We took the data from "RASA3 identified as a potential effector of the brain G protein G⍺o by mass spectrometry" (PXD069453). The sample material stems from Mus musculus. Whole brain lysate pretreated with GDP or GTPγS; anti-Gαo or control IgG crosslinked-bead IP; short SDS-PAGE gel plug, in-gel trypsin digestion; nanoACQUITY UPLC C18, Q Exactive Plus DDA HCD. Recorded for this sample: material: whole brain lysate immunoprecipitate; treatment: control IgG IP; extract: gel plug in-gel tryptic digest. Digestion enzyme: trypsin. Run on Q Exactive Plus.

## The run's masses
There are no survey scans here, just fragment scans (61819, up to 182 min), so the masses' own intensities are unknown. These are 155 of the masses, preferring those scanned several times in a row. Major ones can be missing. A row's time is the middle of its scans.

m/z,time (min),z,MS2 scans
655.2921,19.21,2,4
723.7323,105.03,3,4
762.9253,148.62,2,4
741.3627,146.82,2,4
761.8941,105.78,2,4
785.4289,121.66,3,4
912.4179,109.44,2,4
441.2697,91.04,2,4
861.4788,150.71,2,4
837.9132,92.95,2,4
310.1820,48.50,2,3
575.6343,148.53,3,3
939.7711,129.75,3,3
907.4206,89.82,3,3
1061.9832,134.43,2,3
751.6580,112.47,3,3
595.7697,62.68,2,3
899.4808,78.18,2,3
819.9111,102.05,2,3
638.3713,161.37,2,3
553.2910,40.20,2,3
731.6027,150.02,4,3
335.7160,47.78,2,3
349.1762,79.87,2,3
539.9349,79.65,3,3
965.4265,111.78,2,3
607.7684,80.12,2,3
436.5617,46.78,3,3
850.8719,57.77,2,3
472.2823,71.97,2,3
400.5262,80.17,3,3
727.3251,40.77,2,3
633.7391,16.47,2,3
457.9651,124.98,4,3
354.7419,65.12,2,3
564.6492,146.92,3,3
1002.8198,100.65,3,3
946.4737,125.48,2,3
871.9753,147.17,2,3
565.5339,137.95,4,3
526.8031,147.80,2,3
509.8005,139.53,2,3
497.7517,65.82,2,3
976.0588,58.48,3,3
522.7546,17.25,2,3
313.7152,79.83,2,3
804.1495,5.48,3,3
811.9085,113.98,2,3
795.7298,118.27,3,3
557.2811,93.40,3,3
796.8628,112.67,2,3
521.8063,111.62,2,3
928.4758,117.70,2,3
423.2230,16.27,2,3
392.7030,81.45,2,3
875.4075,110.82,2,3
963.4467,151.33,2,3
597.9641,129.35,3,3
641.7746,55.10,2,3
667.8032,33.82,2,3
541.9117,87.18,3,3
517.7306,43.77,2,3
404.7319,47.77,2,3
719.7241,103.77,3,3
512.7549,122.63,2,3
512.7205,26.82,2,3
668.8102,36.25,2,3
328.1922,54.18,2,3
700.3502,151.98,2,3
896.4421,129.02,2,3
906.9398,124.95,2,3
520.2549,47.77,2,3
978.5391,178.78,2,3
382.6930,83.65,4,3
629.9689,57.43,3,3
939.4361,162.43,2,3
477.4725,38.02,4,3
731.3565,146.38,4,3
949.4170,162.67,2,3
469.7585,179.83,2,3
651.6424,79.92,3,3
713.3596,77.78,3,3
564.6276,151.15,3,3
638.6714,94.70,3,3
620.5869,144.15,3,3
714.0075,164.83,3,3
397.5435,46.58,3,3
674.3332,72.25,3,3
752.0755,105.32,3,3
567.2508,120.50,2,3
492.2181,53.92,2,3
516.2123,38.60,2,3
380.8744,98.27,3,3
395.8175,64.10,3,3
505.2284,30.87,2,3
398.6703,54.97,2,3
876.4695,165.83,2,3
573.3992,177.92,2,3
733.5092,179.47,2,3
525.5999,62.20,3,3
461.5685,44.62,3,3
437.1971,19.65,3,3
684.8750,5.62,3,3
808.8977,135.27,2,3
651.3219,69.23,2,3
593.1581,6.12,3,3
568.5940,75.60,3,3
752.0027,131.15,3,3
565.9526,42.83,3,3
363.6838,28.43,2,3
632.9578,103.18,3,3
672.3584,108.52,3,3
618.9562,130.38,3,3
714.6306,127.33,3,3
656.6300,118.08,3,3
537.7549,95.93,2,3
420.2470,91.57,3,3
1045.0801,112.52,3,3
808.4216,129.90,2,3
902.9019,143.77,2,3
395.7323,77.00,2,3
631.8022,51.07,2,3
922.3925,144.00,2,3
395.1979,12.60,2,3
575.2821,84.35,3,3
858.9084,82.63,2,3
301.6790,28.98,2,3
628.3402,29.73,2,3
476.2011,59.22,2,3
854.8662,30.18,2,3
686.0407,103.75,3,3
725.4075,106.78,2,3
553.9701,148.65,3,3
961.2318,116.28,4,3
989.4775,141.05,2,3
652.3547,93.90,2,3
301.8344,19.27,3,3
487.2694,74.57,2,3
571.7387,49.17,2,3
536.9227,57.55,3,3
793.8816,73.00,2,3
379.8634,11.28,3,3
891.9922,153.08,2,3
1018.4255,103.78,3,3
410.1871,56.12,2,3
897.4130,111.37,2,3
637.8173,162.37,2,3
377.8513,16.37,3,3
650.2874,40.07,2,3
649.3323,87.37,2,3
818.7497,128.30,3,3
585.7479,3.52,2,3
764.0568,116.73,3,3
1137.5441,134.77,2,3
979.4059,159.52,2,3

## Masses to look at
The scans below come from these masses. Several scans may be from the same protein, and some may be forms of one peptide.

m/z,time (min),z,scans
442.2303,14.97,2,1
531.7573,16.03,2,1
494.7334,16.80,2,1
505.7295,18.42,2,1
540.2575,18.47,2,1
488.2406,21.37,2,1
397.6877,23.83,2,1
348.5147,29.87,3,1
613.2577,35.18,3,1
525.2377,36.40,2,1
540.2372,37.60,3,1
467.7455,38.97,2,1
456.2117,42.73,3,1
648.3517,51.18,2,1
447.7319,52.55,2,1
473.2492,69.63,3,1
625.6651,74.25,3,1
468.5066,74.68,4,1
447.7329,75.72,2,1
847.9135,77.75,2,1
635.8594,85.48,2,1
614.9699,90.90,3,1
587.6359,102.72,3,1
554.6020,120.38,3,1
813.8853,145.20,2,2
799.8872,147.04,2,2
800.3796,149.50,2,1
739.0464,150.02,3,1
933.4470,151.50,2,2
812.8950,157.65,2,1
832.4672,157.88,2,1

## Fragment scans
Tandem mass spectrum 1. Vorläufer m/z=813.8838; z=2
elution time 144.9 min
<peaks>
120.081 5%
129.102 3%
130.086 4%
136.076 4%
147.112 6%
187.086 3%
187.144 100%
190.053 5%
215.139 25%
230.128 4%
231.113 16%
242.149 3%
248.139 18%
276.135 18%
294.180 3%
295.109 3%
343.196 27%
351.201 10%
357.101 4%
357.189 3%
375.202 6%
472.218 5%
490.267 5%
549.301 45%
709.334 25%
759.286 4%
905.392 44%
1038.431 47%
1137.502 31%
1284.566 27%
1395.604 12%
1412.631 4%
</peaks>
Rank 1: not identified

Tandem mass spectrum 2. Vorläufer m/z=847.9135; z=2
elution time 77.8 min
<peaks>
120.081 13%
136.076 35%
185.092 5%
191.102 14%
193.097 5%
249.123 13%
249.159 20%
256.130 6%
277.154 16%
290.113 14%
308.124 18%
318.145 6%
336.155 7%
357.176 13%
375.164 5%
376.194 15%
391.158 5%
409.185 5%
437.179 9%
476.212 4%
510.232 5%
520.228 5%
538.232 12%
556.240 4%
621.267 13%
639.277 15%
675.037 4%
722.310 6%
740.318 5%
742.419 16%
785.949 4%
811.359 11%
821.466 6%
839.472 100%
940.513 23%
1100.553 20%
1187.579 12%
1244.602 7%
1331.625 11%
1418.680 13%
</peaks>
Rank 1: LYSSGSC(+57.02)TPPGLVGGSR (prob. 99%)
Marked peaks: 839.472 = y9; 136.076 = immonium Y; 940.513 = y10; 249.159 = a2; 1100.553 = y11; 277.154 = b2; 742.419 = y8; 376.194 = y4; 1418.680 = y15; 1187.579 = y12; 1331.625 = y14; 1244.602 = y13; 821.466 = y9-18

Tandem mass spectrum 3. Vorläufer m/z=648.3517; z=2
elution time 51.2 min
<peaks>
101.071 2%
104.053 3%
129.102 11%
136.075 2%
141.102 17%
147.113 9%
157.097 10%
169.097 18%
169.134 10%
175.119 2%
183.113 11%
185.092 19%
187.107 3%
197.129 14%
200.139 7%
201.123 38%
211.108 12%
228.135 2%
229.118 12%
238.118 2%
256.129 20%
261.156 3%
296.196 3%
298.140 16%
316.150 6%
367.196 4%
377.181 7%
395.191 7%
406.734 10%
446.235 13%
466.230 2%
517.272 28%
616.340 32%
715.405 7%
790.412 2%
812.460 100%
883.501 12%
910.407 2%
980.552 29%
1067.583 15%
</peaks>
Rank 1: EVSPAPVVAGQNK (prob. 99%)
Marked peaks: 812.460 = y8; 201.123 = a2; 616.340 = y6; 980.552 = y10; 517.272 = y5; 256.129 = internal-SPA; 185.092 = internal-SP; 169.097 = internal-PA; 141.102 = internal-PA-28; 298.140 = b3-18; 1067.583 = y11; 197.129 = internal-PV; 446.235 = y4; 229.118 = b2; 211.108 = b2-18; 883.501 = y9; 129.102 = y1-18; 406.734 = y8^2; 157.097 = internal-SP-28; 169.134 = internal-PV-28; 147.113 = y1; 715.405 = y7; 395.191 = b4-18; 316.150 = b3; 296.196 = internal-PVV; 261.156 = y2; 187.107 = internal-VS; 238.118 = internal-SPA-18; 228.135 = internal-VAG; 101.071 = immonium Q; 466.230 = b5-18

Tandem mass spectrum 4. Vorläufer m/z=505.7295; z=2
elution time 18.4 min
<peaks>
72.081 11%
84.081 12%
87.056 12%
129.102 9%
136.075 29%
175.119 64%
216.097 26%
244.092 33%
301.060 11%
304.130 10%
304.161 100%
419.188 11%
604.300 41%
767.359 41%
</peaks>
Rank 1: NEYGKDER (prob. 99%)
Marked peaks: 304.161 = y2; 175.119 = y1; 767.359 = y6; 604.300 = y5; 244.092 = b2; 136.075 = immonium Y; 216.097 = a2; 87.056 = a1; 84.081 = immonium K-17; 419.188 = y3

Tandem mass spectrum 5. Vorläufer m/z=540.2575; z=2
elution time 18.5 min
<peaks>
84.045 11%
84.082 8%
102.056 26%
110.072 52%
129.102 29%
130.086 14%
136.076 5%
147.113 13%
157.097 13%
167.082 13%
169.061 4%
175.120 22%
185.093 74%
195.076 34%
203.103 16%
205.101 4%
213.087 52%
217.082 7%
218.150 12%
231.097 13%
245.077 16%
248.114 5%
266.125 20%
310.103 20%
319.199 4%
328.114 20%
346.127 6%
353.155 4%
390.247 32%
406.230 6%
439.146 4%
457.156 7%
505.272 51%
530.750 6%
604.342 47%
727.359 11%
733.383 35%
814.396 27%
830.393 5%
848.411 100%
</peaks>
Rank 1: AGHSSAYSTAK (prob. 99%)
Marked peaks: 110.072 = immonium H; 129.102 = y1-18; 814.396 = y8; 266.125 = b3; 130.086 = y1-17; 147.113 = y1; 218.150 = y2; 727.359 = y7; 84.082 = immonium K-17; 406.230 = y4; 136.076 = immonium Y; 248.114 = b3-18; 319.199 = y3; 353.155 = b4

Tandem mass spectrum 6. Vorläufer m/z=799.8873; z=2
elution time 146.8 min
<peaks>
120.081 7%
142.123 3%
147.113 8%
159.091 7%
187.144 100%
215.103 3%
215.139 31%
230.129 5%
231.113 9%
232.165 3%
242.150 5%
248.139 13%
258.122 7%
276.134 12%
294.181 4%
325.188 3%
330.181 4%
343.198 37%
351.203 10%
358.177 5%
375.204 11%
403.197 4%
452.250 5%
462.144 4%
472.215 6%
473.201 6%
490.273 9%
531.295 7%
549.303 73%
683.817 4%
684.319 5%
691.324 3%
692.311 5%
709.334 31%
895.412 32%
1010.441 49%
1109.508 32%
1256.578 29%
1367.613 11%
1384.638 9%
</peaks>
Rank 1: TIQFVDWC(+57.02)PTGFK (prob. 99%)
Marked peaks: 187.144 = a2; 549.303 = y5; 1010.441 = y8; 343.198 = b3; 1109.508 = y9; 895.412 = y7; 215.139 = b2; 709.334 = y6; 1256.578 = y10; 248.139 = internal-QF-28; 276.134 = internal-QF; 1367.613 = y11-17; 375.204 = internal-QFV; 351.203 = y3; 1384.638 = y11; 147.113 = y1; 531.295 = y5-18; 159.091 = immonium W; 120.081 = immonium F; 452.250 = y4; 692.311 = y6-17; 684.319 = y11-18^2 isotope; 242.150 = internal-IQ; 403.197 = internal-PTGF; 683.817 = y11-18^2; 294.181 = y2; 462.144 = internal-DWC(+57.02); 215.103 = internal-VD; 691.324 = y6-18; 325.188 = b3-18

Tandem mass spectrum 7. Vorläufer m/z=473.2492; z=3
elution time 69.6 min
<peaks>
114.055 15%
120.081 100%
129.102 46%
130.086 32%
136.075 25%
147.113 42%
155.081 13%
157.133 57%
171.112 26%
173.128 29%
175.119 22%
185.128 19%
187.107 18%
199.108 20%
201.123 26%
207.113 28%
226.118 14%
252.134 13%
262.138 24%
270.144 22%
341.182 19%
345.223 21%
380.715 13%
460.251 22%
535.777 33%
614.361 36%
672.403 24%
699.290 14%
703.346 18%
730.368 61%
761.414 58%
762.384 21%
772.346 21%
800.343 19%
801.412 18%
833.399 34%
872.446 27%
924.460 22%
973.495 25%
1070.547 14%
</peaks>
Rank 1: ISFPTAAPQKDDK (prob. 99%)
Marked peaks: 120.081 = immonium F; 730.368 = y6; 129.102 = y1-18; 147.113 = y1; 535.777 = y10^2; 130.086 = y1-17; 173.128 = a2; 872.446 = y8; 201.123 = b2; 973.495 = y9; 262.138 = y2; 270.144 = internal-PTA; 341.182 = internal-PTAA; 801.412 = y7; 1070.547 = y10; 252.134 = internal-PTA-18

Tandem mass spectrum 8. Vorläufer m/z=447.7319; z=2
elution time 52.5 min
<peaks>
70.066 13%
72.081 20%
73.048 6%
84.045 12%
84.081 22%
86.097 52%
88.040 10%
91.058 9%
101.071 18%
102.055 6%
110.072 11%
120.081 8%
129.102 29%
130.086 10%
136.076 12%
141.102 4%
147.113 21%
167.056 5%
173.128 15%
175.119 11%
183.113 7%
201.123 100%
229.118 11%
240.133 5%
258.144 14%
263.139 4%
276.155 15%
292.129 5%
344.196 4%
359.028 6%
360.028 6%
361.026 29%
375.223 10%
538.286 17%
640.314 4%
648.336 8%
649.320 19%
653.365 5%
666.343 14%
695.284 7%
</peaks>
Rank 1: DLQYVEK (prob. 99%)
Marked peaks: 201.123 = a2; 86.097 = immonium L/I; 129.102 = y1-18; 84.081 = immonium K-17; 147.113 = y1; 72.081 = immonium V; 649.320 = y5-17; 101.071 = immonium Q; 538.286 = y4; 276.155 = y2; 258.144 = y2-18; 666.343 = y5; 84.045 = immonium E-18; 136.076 = immonium Y; 229.118 = b2; 130.086 = y1-17; 88.040 = a1; 375.223 = y3; 648.336 = y5-18; 102.055 = immonium E; 292.129 = internal-QY; 263.139 = internal-YV

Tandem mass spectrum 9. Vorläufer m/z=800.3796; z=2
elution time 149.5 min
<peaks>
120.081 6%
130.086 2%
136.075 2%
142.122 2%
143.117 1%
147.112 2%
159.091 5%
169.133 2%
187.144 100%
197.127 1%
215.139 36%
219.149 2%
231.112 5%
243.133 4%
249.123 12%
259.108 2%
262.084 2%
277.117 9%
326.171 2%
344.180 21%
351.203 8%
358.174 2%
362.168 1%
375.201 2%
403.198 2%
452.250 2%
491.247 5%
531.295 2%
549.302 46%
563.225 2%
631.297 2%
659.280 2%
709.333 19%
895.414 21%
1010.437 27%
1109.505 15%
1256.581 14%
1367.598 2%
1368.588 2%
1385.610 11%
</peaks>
Compared with scan 6, this peptide measures about 0.98 Da heavier. Shared peaks include that scan's y3, y4, y5, y6, y7, y8, y9 and y10. Moved by the same mass: that scan's b3 to 344.180, y11 to 1385.610.
Rank 1: TIQ(+0.98)FVDWC(+57.02)PTGFK (prob. 99%)
Marked peaks: 187.144 = a2; 549.302 = y5; 215.139 = b2; 1010.437 = y8; 895.414 = y7; 344.180 = b3; 709.333 = y6; 1109.505 = y9; 1256.581 = y10; 249.123 = internal-Q(+0.98)F-28; 1385.610 = y11; 277.117 = internal-Q(+0.98)F; 351.203 = y3; 120.081 = immonium F; 159.091 = immonium W; 491.247 = b4; 243.133 = internal-IQ(+0.98); 326.171 = b3-18; 452.250 = y4; 147.112 = y1; 1368.588 = y11-17; 403.198 = internal-PTGF; 531.295 = y5-18; 130.086 = y1-17; 1367.598 = y11-18; 362.168 = internal-FVD; 197.127 = b2-18

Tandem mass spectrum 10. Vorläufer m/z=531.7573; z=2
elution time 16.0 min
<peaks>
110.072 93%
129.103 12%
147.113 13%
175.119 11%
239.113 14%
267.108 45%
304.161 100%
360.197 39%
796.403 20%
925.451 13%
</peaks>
Rank 1: HEIAHDGQR (prob. 99%)
Marked peaks: 110.072 = immonium H; 267.108 = b2; 360.197 = y3; 796.403 = y7; 239.113 = a2; 925.451 = y8; 175.119 = y1

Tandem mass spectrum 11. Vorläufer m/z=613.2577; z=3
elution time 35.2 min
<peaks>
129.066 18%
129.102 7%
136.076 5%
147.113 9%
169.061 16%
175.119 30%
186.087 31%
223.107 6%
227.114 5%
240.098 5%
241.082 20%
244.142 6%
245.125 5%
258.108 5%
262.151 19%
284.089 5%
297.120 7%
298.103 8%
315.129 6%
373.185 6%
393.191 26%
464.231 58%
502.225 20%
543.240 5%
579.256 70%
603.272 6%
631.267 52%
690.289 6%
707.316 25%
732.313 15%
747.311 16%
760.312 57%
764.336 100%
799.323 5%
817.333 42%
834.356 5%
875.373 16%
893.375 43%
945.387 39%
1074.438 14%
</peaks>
Rank 1: SREEEEGQEGQDAMSR (prob. 99%)
Marked peaks: 764.336 = y7; 579.256 = y5; 464.231 = y4; 760.312 = b6; 631.267 = b5; 893.375 = y8; 817.333 = b7; 945.387 = b8; 186.087 = internal-GQ; 175.119 = y1; 393.191 = y3; 707.316 = y6; 502.225 = b4; 262.151 = y2; 747.311 = y7-17; 875.373 = y8-18; 732.313 = a6; 1074.438 = b9; 297.120 = internal-EGQ-18; 603.272 = a5; 244.142 = b2; 690.289 = y6-17; 315.129 = internal-EGQ; 373.185 = b3; 245.125 = y2-17; 227.114 = b2-17; 240.098 = internal-QE-18; 799.323 = b7-18; 258.108 = internal-QE

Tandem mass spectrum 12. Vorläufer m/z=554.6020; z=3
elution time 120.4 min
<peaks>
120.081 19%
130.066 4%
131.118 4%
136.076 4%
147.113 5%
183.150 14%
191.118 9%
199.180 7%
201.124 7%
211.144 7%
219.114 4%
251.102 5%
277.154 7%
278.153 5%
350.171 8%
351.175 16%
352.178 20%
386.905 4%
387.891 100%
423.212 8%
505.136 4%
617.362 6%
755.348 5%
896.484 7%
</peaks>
Rank 1: no reliable match

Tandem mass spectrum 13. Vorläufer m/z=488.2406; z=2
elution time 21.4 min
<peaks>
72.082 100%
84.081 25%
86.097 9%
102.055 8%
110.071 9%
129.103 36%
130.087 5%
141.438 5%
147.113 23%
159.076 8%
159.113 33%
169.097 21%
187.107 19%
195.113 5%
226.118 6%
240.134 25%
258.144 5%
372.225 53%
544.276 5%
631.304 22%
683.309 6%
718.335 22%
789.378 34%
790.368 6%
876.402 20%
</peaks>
Rank 1: VSASSGDPQK (prob. 99%)
Marked peaks: 72.082 = immonium V; 372.225 = y3; 129.103 = y1-18; 789.378 = y8; 159.113 = a2; 84.081 = immonium K-17; 240.134 = b3-18; 147.113 = y1; 718.335 = y7; 631.304 = y6; 169.097 = b2-18; 876.402 = y9; 187.107 = b2; 159.076 = internal-SA; 226.118 = internal-PQ; 683.309 = b8-18; 130.087 = y1-17; 544.276 = y5; 258.144 = b3

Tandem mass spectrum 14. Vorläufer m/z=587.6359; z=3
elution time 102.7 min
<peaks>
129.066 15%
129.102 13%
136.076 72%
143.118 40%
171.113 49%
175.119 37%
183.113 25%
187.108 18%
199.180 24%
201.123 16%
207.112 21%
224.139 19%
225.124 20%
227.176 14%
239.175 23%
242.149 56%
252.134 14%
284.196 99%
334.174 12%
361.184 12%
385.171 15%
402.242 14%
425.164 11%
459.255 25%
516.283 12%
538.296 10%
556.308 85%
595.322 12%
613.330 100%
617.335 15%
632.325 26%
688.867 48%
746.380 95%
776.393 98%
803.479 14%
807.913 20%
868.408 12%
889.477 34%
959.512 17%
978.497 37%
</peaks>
Rank 1: (+42.01)-NLDIERPTYTNLNR (prob. 90%)
Marked peaks: 746.380 = y12^2; 136.076 = immonium Y; 242.149 = a2; 688.867 = y11^2; 978.497 = y8; 175.119 = y1; 632.325 = y10^2; 385.171 = b3; 617.335 = y5; 129.066 = a1; 402.242 = y3; 252.134 = b2-18; 516.283 = y4

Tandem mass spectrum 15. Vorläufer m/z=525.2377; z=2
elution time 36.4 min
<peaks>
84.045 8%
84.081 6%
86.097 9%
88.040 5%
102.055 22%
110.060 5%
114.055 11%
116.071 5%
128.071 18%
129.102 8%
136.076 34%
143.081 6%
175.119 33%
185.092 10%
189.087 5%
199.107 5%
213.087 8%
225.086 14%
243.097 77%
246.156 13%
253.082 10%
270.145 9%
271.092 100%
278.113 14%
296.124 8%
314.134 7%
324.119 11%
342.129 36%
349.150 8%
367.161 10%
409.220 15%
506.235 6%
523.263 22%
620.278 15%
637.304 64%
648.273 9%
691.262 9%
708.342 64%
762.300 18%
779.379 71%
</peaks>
Rank 1: (+26.02)-EDAANNYAR (prob. 90%)
Marked peaks: 271.092 = b2; 243.097 = a2; 779.379 = y7; 708.342 = y6; 637.304 = y5; 342.129 = b3; 136.076 = immonium Y; 175.119 = y1; 102.055 = immonium E; 523.263 = y4; 128.071 = a1; 409.220 = y3; 620.278 = y5-17; 278.113 = internal-NY; 246.156 = y2; 324.119 = b3-18; 253.082 = b2-18; 349.150 = internal-NYA; 84.045 = immonium E-18; 314.134 = a3; 143.081 = internal-AA; 506.235 = y4-17; 88.040 = immonium D

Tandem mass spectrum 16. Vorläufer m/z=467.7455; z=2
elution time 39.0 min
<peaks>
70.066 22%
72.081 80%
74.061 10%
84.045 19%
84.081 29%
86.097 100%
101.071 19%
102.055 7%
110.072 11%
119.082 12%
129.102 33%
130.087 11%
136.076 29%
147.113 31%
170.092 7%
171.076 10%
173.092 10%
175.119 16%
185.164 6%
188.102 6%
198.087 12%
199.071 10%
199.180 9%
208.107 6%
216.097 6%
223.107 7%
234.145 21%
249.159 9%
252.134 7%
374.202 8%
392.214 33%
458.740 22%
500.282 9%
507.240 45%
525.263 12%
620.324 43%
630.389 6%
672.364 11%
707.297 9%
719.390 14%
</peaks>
Rank 1: QSVLDGTSK (prob. 99%)
Marked peaks: 86.097 = immonium L/I; 72.081 = immonium V; 507.240 = y5; 620.324 = y6; 392.214 = y4; 129.102 = y1-18; 147.113 = y1; 84.081 = immonium K-17; 458.740 = precursor-18^2; 234.145 = y2; 84.045 = immonium Q-17; 101.071 = a1; 719.390 = y7; 198.087 = b2-18; 525.263 = b5-18; 130.087 = y1-17; 74.061 = immonium T; 199.071 = b2-17; 374.202 = y4-18; 216.097 = b2; 188.102 = a2

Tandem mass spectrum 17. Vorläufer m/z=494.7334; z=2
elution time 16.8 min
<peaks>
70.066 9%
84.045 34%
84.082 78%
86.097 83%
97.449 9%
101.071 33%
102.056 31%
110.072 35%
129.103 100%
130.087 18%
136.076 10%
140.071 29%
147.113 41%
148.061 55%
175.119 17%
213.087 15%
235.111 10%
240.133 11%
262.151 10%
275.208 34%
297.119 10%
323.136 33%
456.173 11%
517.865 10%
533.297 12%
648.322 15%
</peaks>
Rank 1: (-17.03)-QTQDEEKK (prob. 99%)
Marked peaks: 129.103 = y1-18; 84.082 = immonium K-17; 147.113 = y1; 84.045 = a1; 275.208 = y2; 323.136 = b3-18; 101.071 = immonium Q; 102.056 = immonium E; 130.087 = y1-17; 648.322 = y5; 213.087 = b2; 533.297 = y4; 456.173 = b4

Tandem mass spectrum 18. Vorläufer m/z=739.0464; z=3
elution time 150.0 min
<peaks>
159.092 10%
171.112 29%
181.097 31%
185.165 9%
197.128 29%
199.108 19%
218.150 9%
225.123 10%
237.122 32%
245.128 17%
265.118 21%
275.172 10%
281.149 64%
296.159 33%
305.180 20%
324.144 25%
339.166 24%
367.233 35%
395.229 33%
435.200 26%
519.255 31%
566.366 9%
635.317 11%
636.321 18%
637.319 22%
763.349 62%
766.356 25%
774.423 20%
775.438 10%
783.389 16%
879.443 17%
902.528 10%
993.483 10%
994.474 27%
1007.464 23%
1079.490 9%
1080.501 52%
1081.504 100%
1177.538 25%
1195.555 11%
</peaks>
Rank 1: (-17.03)-QINPTLGSQEDFKDLLQSAK (prob. 90%)
Marked peaks: 519.255 = b5-18; 197.128 = a2; 339.166 = b3; 774.423 = y7; 305.180 = y3; 783.389 = y14^2; 902.528 = y8; 225.123 = b2; 218.150 = y2

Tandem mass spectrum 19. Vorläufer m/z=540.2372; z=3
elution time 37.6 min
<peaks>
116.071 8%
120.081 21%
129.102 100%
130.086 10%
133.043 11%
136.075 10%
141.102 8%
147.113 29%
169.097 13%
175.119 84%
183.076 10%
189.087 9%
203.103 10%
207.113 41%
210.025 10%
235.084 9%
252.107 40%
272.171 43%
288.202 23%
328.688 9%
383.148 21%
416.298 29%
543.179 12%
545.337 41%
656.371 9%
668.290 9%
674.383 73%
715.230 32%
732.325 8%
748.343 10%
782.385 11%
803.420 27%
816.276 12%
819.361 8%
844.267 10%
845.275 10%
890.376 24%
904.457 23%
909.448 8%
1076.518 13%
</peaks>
Rank 1: HNMC(+57.02)GDTEEEKIR (prob. 99%)
Marked peaks: 175.119 = y1; 674.383 = y5; 545.337 = y4; 252.107 = b2; 715.230 = b6; 416.298 = y3; 803.420 = y6; 288.202 = y2; 383.148 = b3; 1076.518 = y9; 543.179 = b4; 816.276 = b7; 133.043 = immonium C(cam); 656.371 = y5-18; 328.688 = y5-18^2; 235.084 = b2-17

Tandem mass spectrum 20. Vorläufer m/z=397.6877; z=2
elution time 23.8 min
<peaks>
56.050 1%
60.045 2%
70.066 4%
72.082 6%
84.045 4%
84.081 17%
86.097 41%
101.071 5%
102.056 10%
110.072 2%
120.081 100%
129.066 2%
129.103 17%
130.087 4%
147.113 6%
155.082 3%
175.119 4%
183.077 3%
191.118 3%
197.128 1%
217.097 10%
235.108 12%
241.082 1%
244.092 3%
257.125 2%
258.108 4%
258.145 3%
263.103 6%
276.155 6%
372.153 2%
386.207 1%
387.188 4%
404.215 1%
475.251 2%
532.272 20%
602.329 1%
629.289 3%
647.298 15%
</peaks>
Rank 1: FDGAQEK (prob. 99%)
Marked peaks: 120.081 = immonium F; 532.272 = y5; 84.081 = immonium K-17; 129.103 = y1-18; 647.298 = y6; 235.108 = a2; 102.056 = immonium E; 147.113 = y1; 276.155 = y2; 263.103 = b2; 101.071 = immonium Q; 84.045 = immonium E-18; 130.087 = y1-17; 387.188 = y3-17; 258.108 = internal-QE; 258.145 = y2-18; 244.092 = internal-DGA; 629.289 = y6-18; 257.125 = internal-GAQ; 129.066 = internal-GA; 475.251 = y4; 372.153 = internal-DGAQ; 386.207 = y3-18; 404.215 = y3

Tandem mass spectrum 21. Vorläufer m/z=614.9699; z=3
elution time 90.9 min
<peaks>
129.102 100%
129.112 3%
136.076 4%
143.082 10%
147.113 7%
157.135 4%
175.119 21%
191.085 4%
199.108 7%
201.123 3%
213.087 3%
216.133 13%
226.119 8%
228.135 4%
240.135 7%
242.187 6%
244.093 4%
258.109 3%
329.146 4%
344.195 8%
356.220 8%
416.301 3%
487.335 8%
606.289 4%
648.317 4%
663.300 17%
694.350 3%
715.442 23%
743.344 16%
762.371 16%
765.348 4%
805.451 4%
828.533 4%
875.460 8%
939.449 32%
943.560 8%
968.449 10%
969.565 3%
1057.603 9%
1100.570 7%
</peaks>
Rank 1: KLEC(+57.02)PDPQIVGHYMR (prob. 99%)
Marked peaks: 175.119 = y1; 663.300 = y5; 762.371 = y6; 743.344 = b6; 968.449 = b8; 875.460 = y7; 1100.570 = y9; 242.187 = b2; 648.317 = y11-17^2; 136.076 = immonium Y; 606.289 = y4; 129.112 = immonium R

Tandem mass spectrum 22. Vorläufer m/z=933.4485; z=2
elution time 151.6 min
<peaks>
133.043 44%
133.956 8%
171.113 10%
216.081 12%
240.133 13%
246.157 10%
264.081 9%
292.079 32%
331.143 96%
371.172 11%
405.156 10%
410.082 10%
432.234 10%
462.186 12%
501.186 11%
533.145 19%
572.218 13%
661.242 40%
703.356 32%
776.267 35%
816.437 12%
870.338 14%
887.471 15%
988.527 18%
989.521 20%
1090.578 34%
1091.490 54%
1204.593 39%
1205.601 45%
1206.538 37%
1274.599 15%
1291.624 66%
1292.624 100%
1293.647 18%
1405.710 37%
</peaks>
Rank 1: AVC(+57.02)MLSN(+0.98)TTAIAEAWAR (prob. 40%)
Marked peaks: 1292.624 = y12 isotope; 331.143 = b3; 1291.624 = y12; 1205.601 = y11 isotope; 133.043 = immonium C(cam); 1204.593 = y11; 703.356 = y6; 988.527 = y9; 1274.599 = y12-17; 887.471 = y8; 816.437 = y7; 462.186 = b4; 246.157 = y2; 432.234 = y3; 171.113 = b2

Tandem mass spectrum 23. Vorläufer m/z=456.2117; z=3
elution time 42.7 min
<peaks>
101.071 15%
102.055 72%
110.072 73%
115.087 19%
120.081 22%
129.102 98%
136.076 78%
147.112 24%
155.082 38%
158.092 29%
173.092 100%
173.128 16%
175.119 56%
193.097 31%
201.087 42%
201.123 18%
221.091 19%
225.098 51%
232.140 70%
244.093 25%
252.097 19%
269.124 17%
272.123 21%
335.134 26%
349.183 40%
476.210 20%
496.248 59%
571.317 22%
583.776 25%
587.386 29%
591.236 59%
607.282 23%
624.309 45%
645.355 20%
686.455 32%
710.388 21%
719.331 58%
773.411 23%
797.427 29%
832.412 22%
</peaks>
Rank 1: AEGYNLKDEDGR (prob. 99%)
Marked peaks: 173.092 = a2; 136.076 = immonium Y; 102.055 = immonium E; 232.140 = y2; 591.236 = y5; 719.331 = y6; 175.119 = y1; 201.087 = b2; 158.092 = y1-17; 335.134 = internal-GYN; 583.776 = y10^2; 832.412 = y7; 476.210 = y4

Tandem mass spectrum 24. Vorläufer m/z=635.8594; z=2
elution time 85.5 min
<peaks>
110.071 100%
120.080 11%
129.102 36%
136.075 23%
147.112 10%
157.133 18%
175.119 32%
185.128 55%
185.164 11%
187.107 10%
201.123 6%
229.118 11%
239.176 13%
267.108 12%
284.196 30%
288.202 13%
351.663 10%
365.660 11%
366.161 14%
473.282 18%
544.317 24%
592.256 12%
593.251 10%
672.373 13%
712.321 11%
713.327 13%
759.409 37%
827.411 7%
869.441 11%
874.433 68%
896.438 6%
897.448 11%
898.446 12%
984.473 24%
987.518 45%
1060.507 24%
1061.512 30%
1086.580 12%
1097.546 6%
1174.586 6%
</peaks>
Rank 1: LAVLDSQAGQIR (prob. 99%)
Marked peaks: 874.433 = y8; 185.128 = b2; 987.518 = y9; 759.409 = y7; 175.119 = y1; 284.196 = b3; 544.317 = y5; 157.133 = a2; 473.282 = y4; 672.373 = y6; 288.202 = y2; 1086.580 = y10; 229.118 = internal-LD; 201.123 = internal-LD-28

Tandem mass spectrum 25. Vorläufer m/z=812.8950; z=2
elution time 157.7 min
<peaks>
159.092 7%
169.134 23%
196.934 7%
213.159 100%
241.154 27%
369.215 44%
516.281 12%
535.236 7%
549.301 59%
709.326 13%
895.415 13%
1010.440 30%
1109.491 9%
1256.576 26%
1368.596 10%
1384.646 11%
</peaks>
Compared with scan 6, the neutral mass is about 26.02 Da heavier. Shared peaks include that scan's y5, y6, y7, y8, y9, y10 and y11. Shifted by that mass: scan 6's b2 to 241.154, b3 to 369.215.
Rank 1: (+26.02)-TIQFVDWC(+57.02)PTGFK (prob. 85%)
Marked peaks: 213.159 = a2; 549.301 = y5; 369.215 = b3; 1010.440 = y8; 241.154 = b2; 1256.576 = y10; 709.326 = y6; 895.415 = y7; 516.281 = b4; 1384.646 = y11; 1109.491 = y9; 159.092 = immonium W

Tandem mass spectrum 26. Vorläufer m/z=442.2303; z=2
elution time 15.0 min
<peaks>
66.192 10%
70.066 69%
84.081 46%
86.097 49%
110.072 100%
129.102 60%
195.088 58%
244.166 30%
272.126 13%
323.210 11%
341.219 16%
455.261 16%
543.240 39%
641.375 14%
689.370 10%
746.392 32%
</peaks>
Rank 1: HGPHGGPPK (prob. 99%)
Marked peaks: 110.072 = immonium H; 70.066 = immonium P; 129.102 = y1-18; 195.088 = b2; 84.081 = immonium K-17; 543.240 = b6; 746.392 = y8; 244.166 = y2; 341.219 = y3; 455.261 = y5; 272.126 = b6^2; 323.210 = y3-18; 689.370 = y7

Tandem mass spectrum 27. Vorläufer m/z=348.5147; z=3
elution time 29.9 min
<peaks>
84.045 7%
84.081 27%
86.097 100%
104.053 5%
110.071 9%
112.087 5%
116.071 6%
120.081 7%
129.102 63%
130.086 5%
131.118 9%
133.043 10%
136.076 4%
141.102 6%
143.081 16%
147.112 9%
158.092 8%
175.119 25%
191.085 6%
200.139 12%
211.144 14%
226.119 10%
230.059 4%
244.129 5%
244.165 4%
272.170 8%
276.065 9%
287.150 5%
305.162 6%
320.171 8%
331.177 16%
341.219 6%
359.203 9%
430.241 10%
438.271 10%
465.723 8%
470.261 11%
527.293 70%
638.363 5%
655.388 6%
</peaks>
Rank 1: LC(+57.02)DKPASPR (prob. 99%)
Marked peaks: 86.097 = immonium L/I; 527.293 = y5; 84.081 = immonium K-17; 175.119 = y1; 133.043 = immonium C(cam); 430.241 = y4; 359.203 = y3; 276.065 = internal-C(+57.02)D; 272.170 = y2; 158.092 = y1-17; 465.723 = y8^2; 655.388 = y6; 112.087 = immonium R-17; 638.363 = y6-17; 244.129 = internal-DK

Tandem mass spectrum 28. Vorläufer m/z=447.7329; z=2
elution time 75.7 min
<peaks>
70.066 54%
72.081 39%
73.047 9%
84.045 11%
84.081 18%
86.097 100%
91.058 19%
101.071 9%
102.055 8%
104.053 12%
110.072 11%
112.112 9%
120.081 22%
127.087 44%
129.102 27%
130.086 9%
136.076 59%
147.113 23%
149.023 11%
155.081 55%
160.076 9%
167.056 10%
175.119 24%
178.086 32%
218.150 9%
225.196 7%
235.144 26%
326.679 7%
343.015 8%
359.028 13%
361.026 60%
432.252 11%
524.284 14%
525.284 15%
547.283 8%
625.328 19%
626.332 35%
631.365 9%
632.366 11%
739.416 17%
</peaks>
Rank 1: no reliable match

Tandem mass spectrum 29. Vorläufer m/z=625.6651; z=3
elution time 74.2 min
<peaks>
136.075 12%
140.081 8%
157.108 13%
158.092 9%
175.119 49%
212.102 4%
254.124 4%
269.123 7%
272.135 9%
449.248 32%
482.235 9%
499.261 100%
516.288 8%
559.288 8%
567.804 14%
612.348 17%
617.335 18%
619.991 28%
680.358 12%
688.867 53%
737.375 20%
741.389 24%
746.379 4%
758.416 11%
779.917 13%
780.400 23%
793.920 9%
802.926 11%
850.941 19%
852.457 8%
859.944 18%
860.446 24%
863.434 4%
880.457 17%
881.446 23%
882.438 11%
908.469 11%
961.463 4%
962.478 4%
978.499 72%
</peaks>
Relative to scan 14, this peptide measures about 114.09 Da heavier. Recurring here: that scan's y1, y4, y5, y8, y11^2 and y12^2. Shifted by that mass: that scan's b3 to 499.261 (b4 here).
Rank 1: RNLDIERPTYTNLNR (prob. 99%)
Marked peaks: 499.261 = b4; 978.499 = y8; 688.867 = y11^2; 175.119 = y1; 449.248 = b7^2; 619.991 = precursor-17^3; 741.389 = b6; 860.446 = y14^2 isotope; 780.400 = y6; 881.446 = y7; 737.375 = b12^2; 850.941 = b14^2; 859.944 = y14^2; 617.335 = y5; 880.457 = b7-17; 612.348 = b5; 567.804 = y9^2; 157.108 = y1-18; 680.358 = b11^2; 136.075 = immonium Y; 802.926 = y13^2; 272.135 = y2-17; 482.235 = b4-17; 793.920 = b13^2; 158.092 = y1-17; 559.288 = y9-17^2; 516.288 = y4; 254.124 = b2-17; 863.434 = y7-18; 746.379 = y12^2

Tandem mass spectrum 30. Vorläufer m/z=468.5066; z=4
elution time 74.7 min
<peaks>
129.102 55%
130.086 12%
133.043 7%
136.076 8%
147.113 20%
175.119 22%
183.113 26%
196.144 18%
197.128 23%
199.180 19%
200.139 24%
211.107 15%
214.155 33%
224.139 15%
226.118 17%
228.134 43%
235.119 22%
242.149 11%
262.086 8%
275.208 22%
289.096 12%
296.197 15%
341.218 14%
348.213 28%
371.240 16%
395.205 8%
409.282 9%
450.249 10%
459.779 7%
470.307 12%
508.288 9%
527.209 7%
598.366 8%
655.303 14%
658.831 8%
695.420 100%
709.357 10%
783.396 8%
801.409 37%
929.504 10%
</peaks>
Rank 1: LNLLTC(+57.02)QVKPNAEDKK (prob. 99%)
Marked peaks: 129.102 = y1-18; 228.134 = b2; 801.409 = y7; 200.139 = a2; 275.208 = y2; 147.113 = y1; 211.107 = b2-17; 341.218 = b3; 655.303 = internal-PNAEDK; 130.086 = y1-17; 709.357 = y12^2; 929.504 = y8; 783.396 = y7-18; 658.831 = y11^2; 133.043 = immonium C(cam); 527.209 = internal-PNAED

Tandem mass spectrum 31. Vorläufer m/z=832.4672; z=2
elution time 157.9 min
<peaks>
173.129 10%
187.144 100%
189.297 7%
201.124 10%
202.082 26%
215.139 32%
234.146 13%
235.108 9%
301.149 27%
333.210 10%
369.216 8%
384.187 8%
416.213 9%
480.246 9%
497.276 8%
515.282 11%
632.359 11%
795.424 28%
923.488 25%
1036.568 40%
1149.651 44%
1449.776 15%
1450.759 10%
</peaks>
Rank 1: TISNVLLQYADIVSK (prob. 99%)
Marked peaks: 187.144 = a2; 1149.651 = y10; 1036.568 = y9; 215.139 = b2; 795.424 = y7; 301.149 = internal-SNV; 202.082 = internal-SN; 923.488 = y8; 1449.776 = y13; 234.146 = y2; 632.359 = y6; 515.282 = b5; 333.210 = y3; 173.129 = internal-IS-28; 201.124 = internal-IS; 416.213 = b4; 235.108 = internal-YA; 497.276 = b5-18

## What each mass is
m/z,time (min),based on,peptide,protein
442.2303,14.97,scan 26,HGPHGGPPK,Iqsec1
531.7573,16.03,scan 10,HEIAHDGQR,Klhdc10
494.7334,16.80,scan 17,(-17.03)-QTQDEEKK,Asap1
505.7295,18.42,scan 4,NEYGKDER,Ntrk2
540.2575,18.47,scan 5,AGHSSAYSTAK,Dclk2 (or a close relative)
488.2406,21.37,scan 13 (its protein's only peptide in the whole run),VSASSGDPQK,Adora1 (rests on one peptide)
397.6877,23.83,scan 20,FDGAQEK,Unc13a
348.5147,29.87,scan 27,LC(+57.02)DKPASPR,Dlg2
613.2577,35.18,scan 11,SREEEEGQEGQDAMSR,Unc13a
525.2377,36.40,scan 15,(+26.02)-EDAANNYAR,Tuba1a (or a close relative)
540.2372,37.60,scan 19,HNMC(+57.02)GDTEEEKIR,Gstm5
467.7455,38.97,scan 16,QSVLDGTSK,Unc13a (or a close relative)
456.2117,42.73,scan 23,AEGYNLKDEDGR,Ppp2r2d
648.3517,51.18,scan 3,EVSPAPVVAGQNK,Sipa1l3
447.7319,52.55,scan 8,DLQYVEK,Olfm1
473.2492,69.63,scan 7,ISFPTAAPQKDDK,Unc13a
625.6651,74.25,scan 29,RNLDIERPTYTNLNR,Tuba1a (or a close relative)
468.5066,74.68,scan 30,LNLLTC(+57.02)QVKPNAEDKK,Asap1
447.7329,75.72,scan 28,unassigned,-
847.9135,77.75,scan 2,LYSSGSC(+57.02)TPPGLVGGSR,Sipa1l3
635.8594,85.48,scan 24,LAVLDSQAGQIR,Phldb1
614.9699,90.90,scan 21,KLEC(+57.02)PDPQIVGHYMR,Unc13a
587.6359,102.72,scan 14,(+42.01)-NLDIERPTYTNLNR,Tuba1a (or a close relative)
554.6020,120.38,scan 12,unassigned,-
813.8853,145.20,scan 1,unassigned,-
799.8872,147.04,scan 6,TIQFVDWC(+57.02)PTGFK,Tuba1a (or a close relative)
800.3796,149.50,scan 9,TIQ(+0.98)FVDWC(+57.02)PTGFK,Tuba1a (or a close relative)
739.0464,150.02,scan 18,(-17.03)-QINPTLGSQEDFKDLLQSAK,Slc3a2
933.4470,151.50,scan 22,AVC(+57.02)MLSN(+0.98)TTAIAEAWAR (only a guess),"Tuba1a (or a close relative), if the peptide is right"
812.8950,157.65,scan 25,(+26.02)-TIQFVDWC(+57.02)PTGFK,Tuba1a (or a close relative)
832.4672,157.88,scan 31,TISNVLLQYADIVSK,Unc13a

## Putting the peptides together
- Scans 2 and 3: 2 peptides of Signal-induced proliferation-associated 1-like protein 3 (Sipa1l3, G3X9J0). These scans cover residues 1356-1368 and 1374-1390 of its 1776 residues.
- Scans 6, 9, 14, 15, 25 and 29: 4 peptides of Tubulin alpha-1A chain (Tuba1a, P68369). These scans cover residues 97-105, 215-229 and 340-352 of its 451 residues. Each could also come from a close relative. Scan 22 may belong here too.
- Scans 7, 11, 16, 20, 21 and 31: 6 peptides of Protein unc-13 homolog A (Unc13a, Q4KUS2). These scans cover residues 13-19, 384-396, 440-455, 674-682, 1214-1228 and 1233-1247 of its 1712 residues. 1 of the peptides could also come from a close relative.
- Scans 17 and 30: 2 peptides of Arf-GAP with SH3 domain, ANK repeat and PH domain-containing protein 1 (Asap1, Q9QWY8). These scans cover residues 277-284 and 383-398 of its 1147 residues.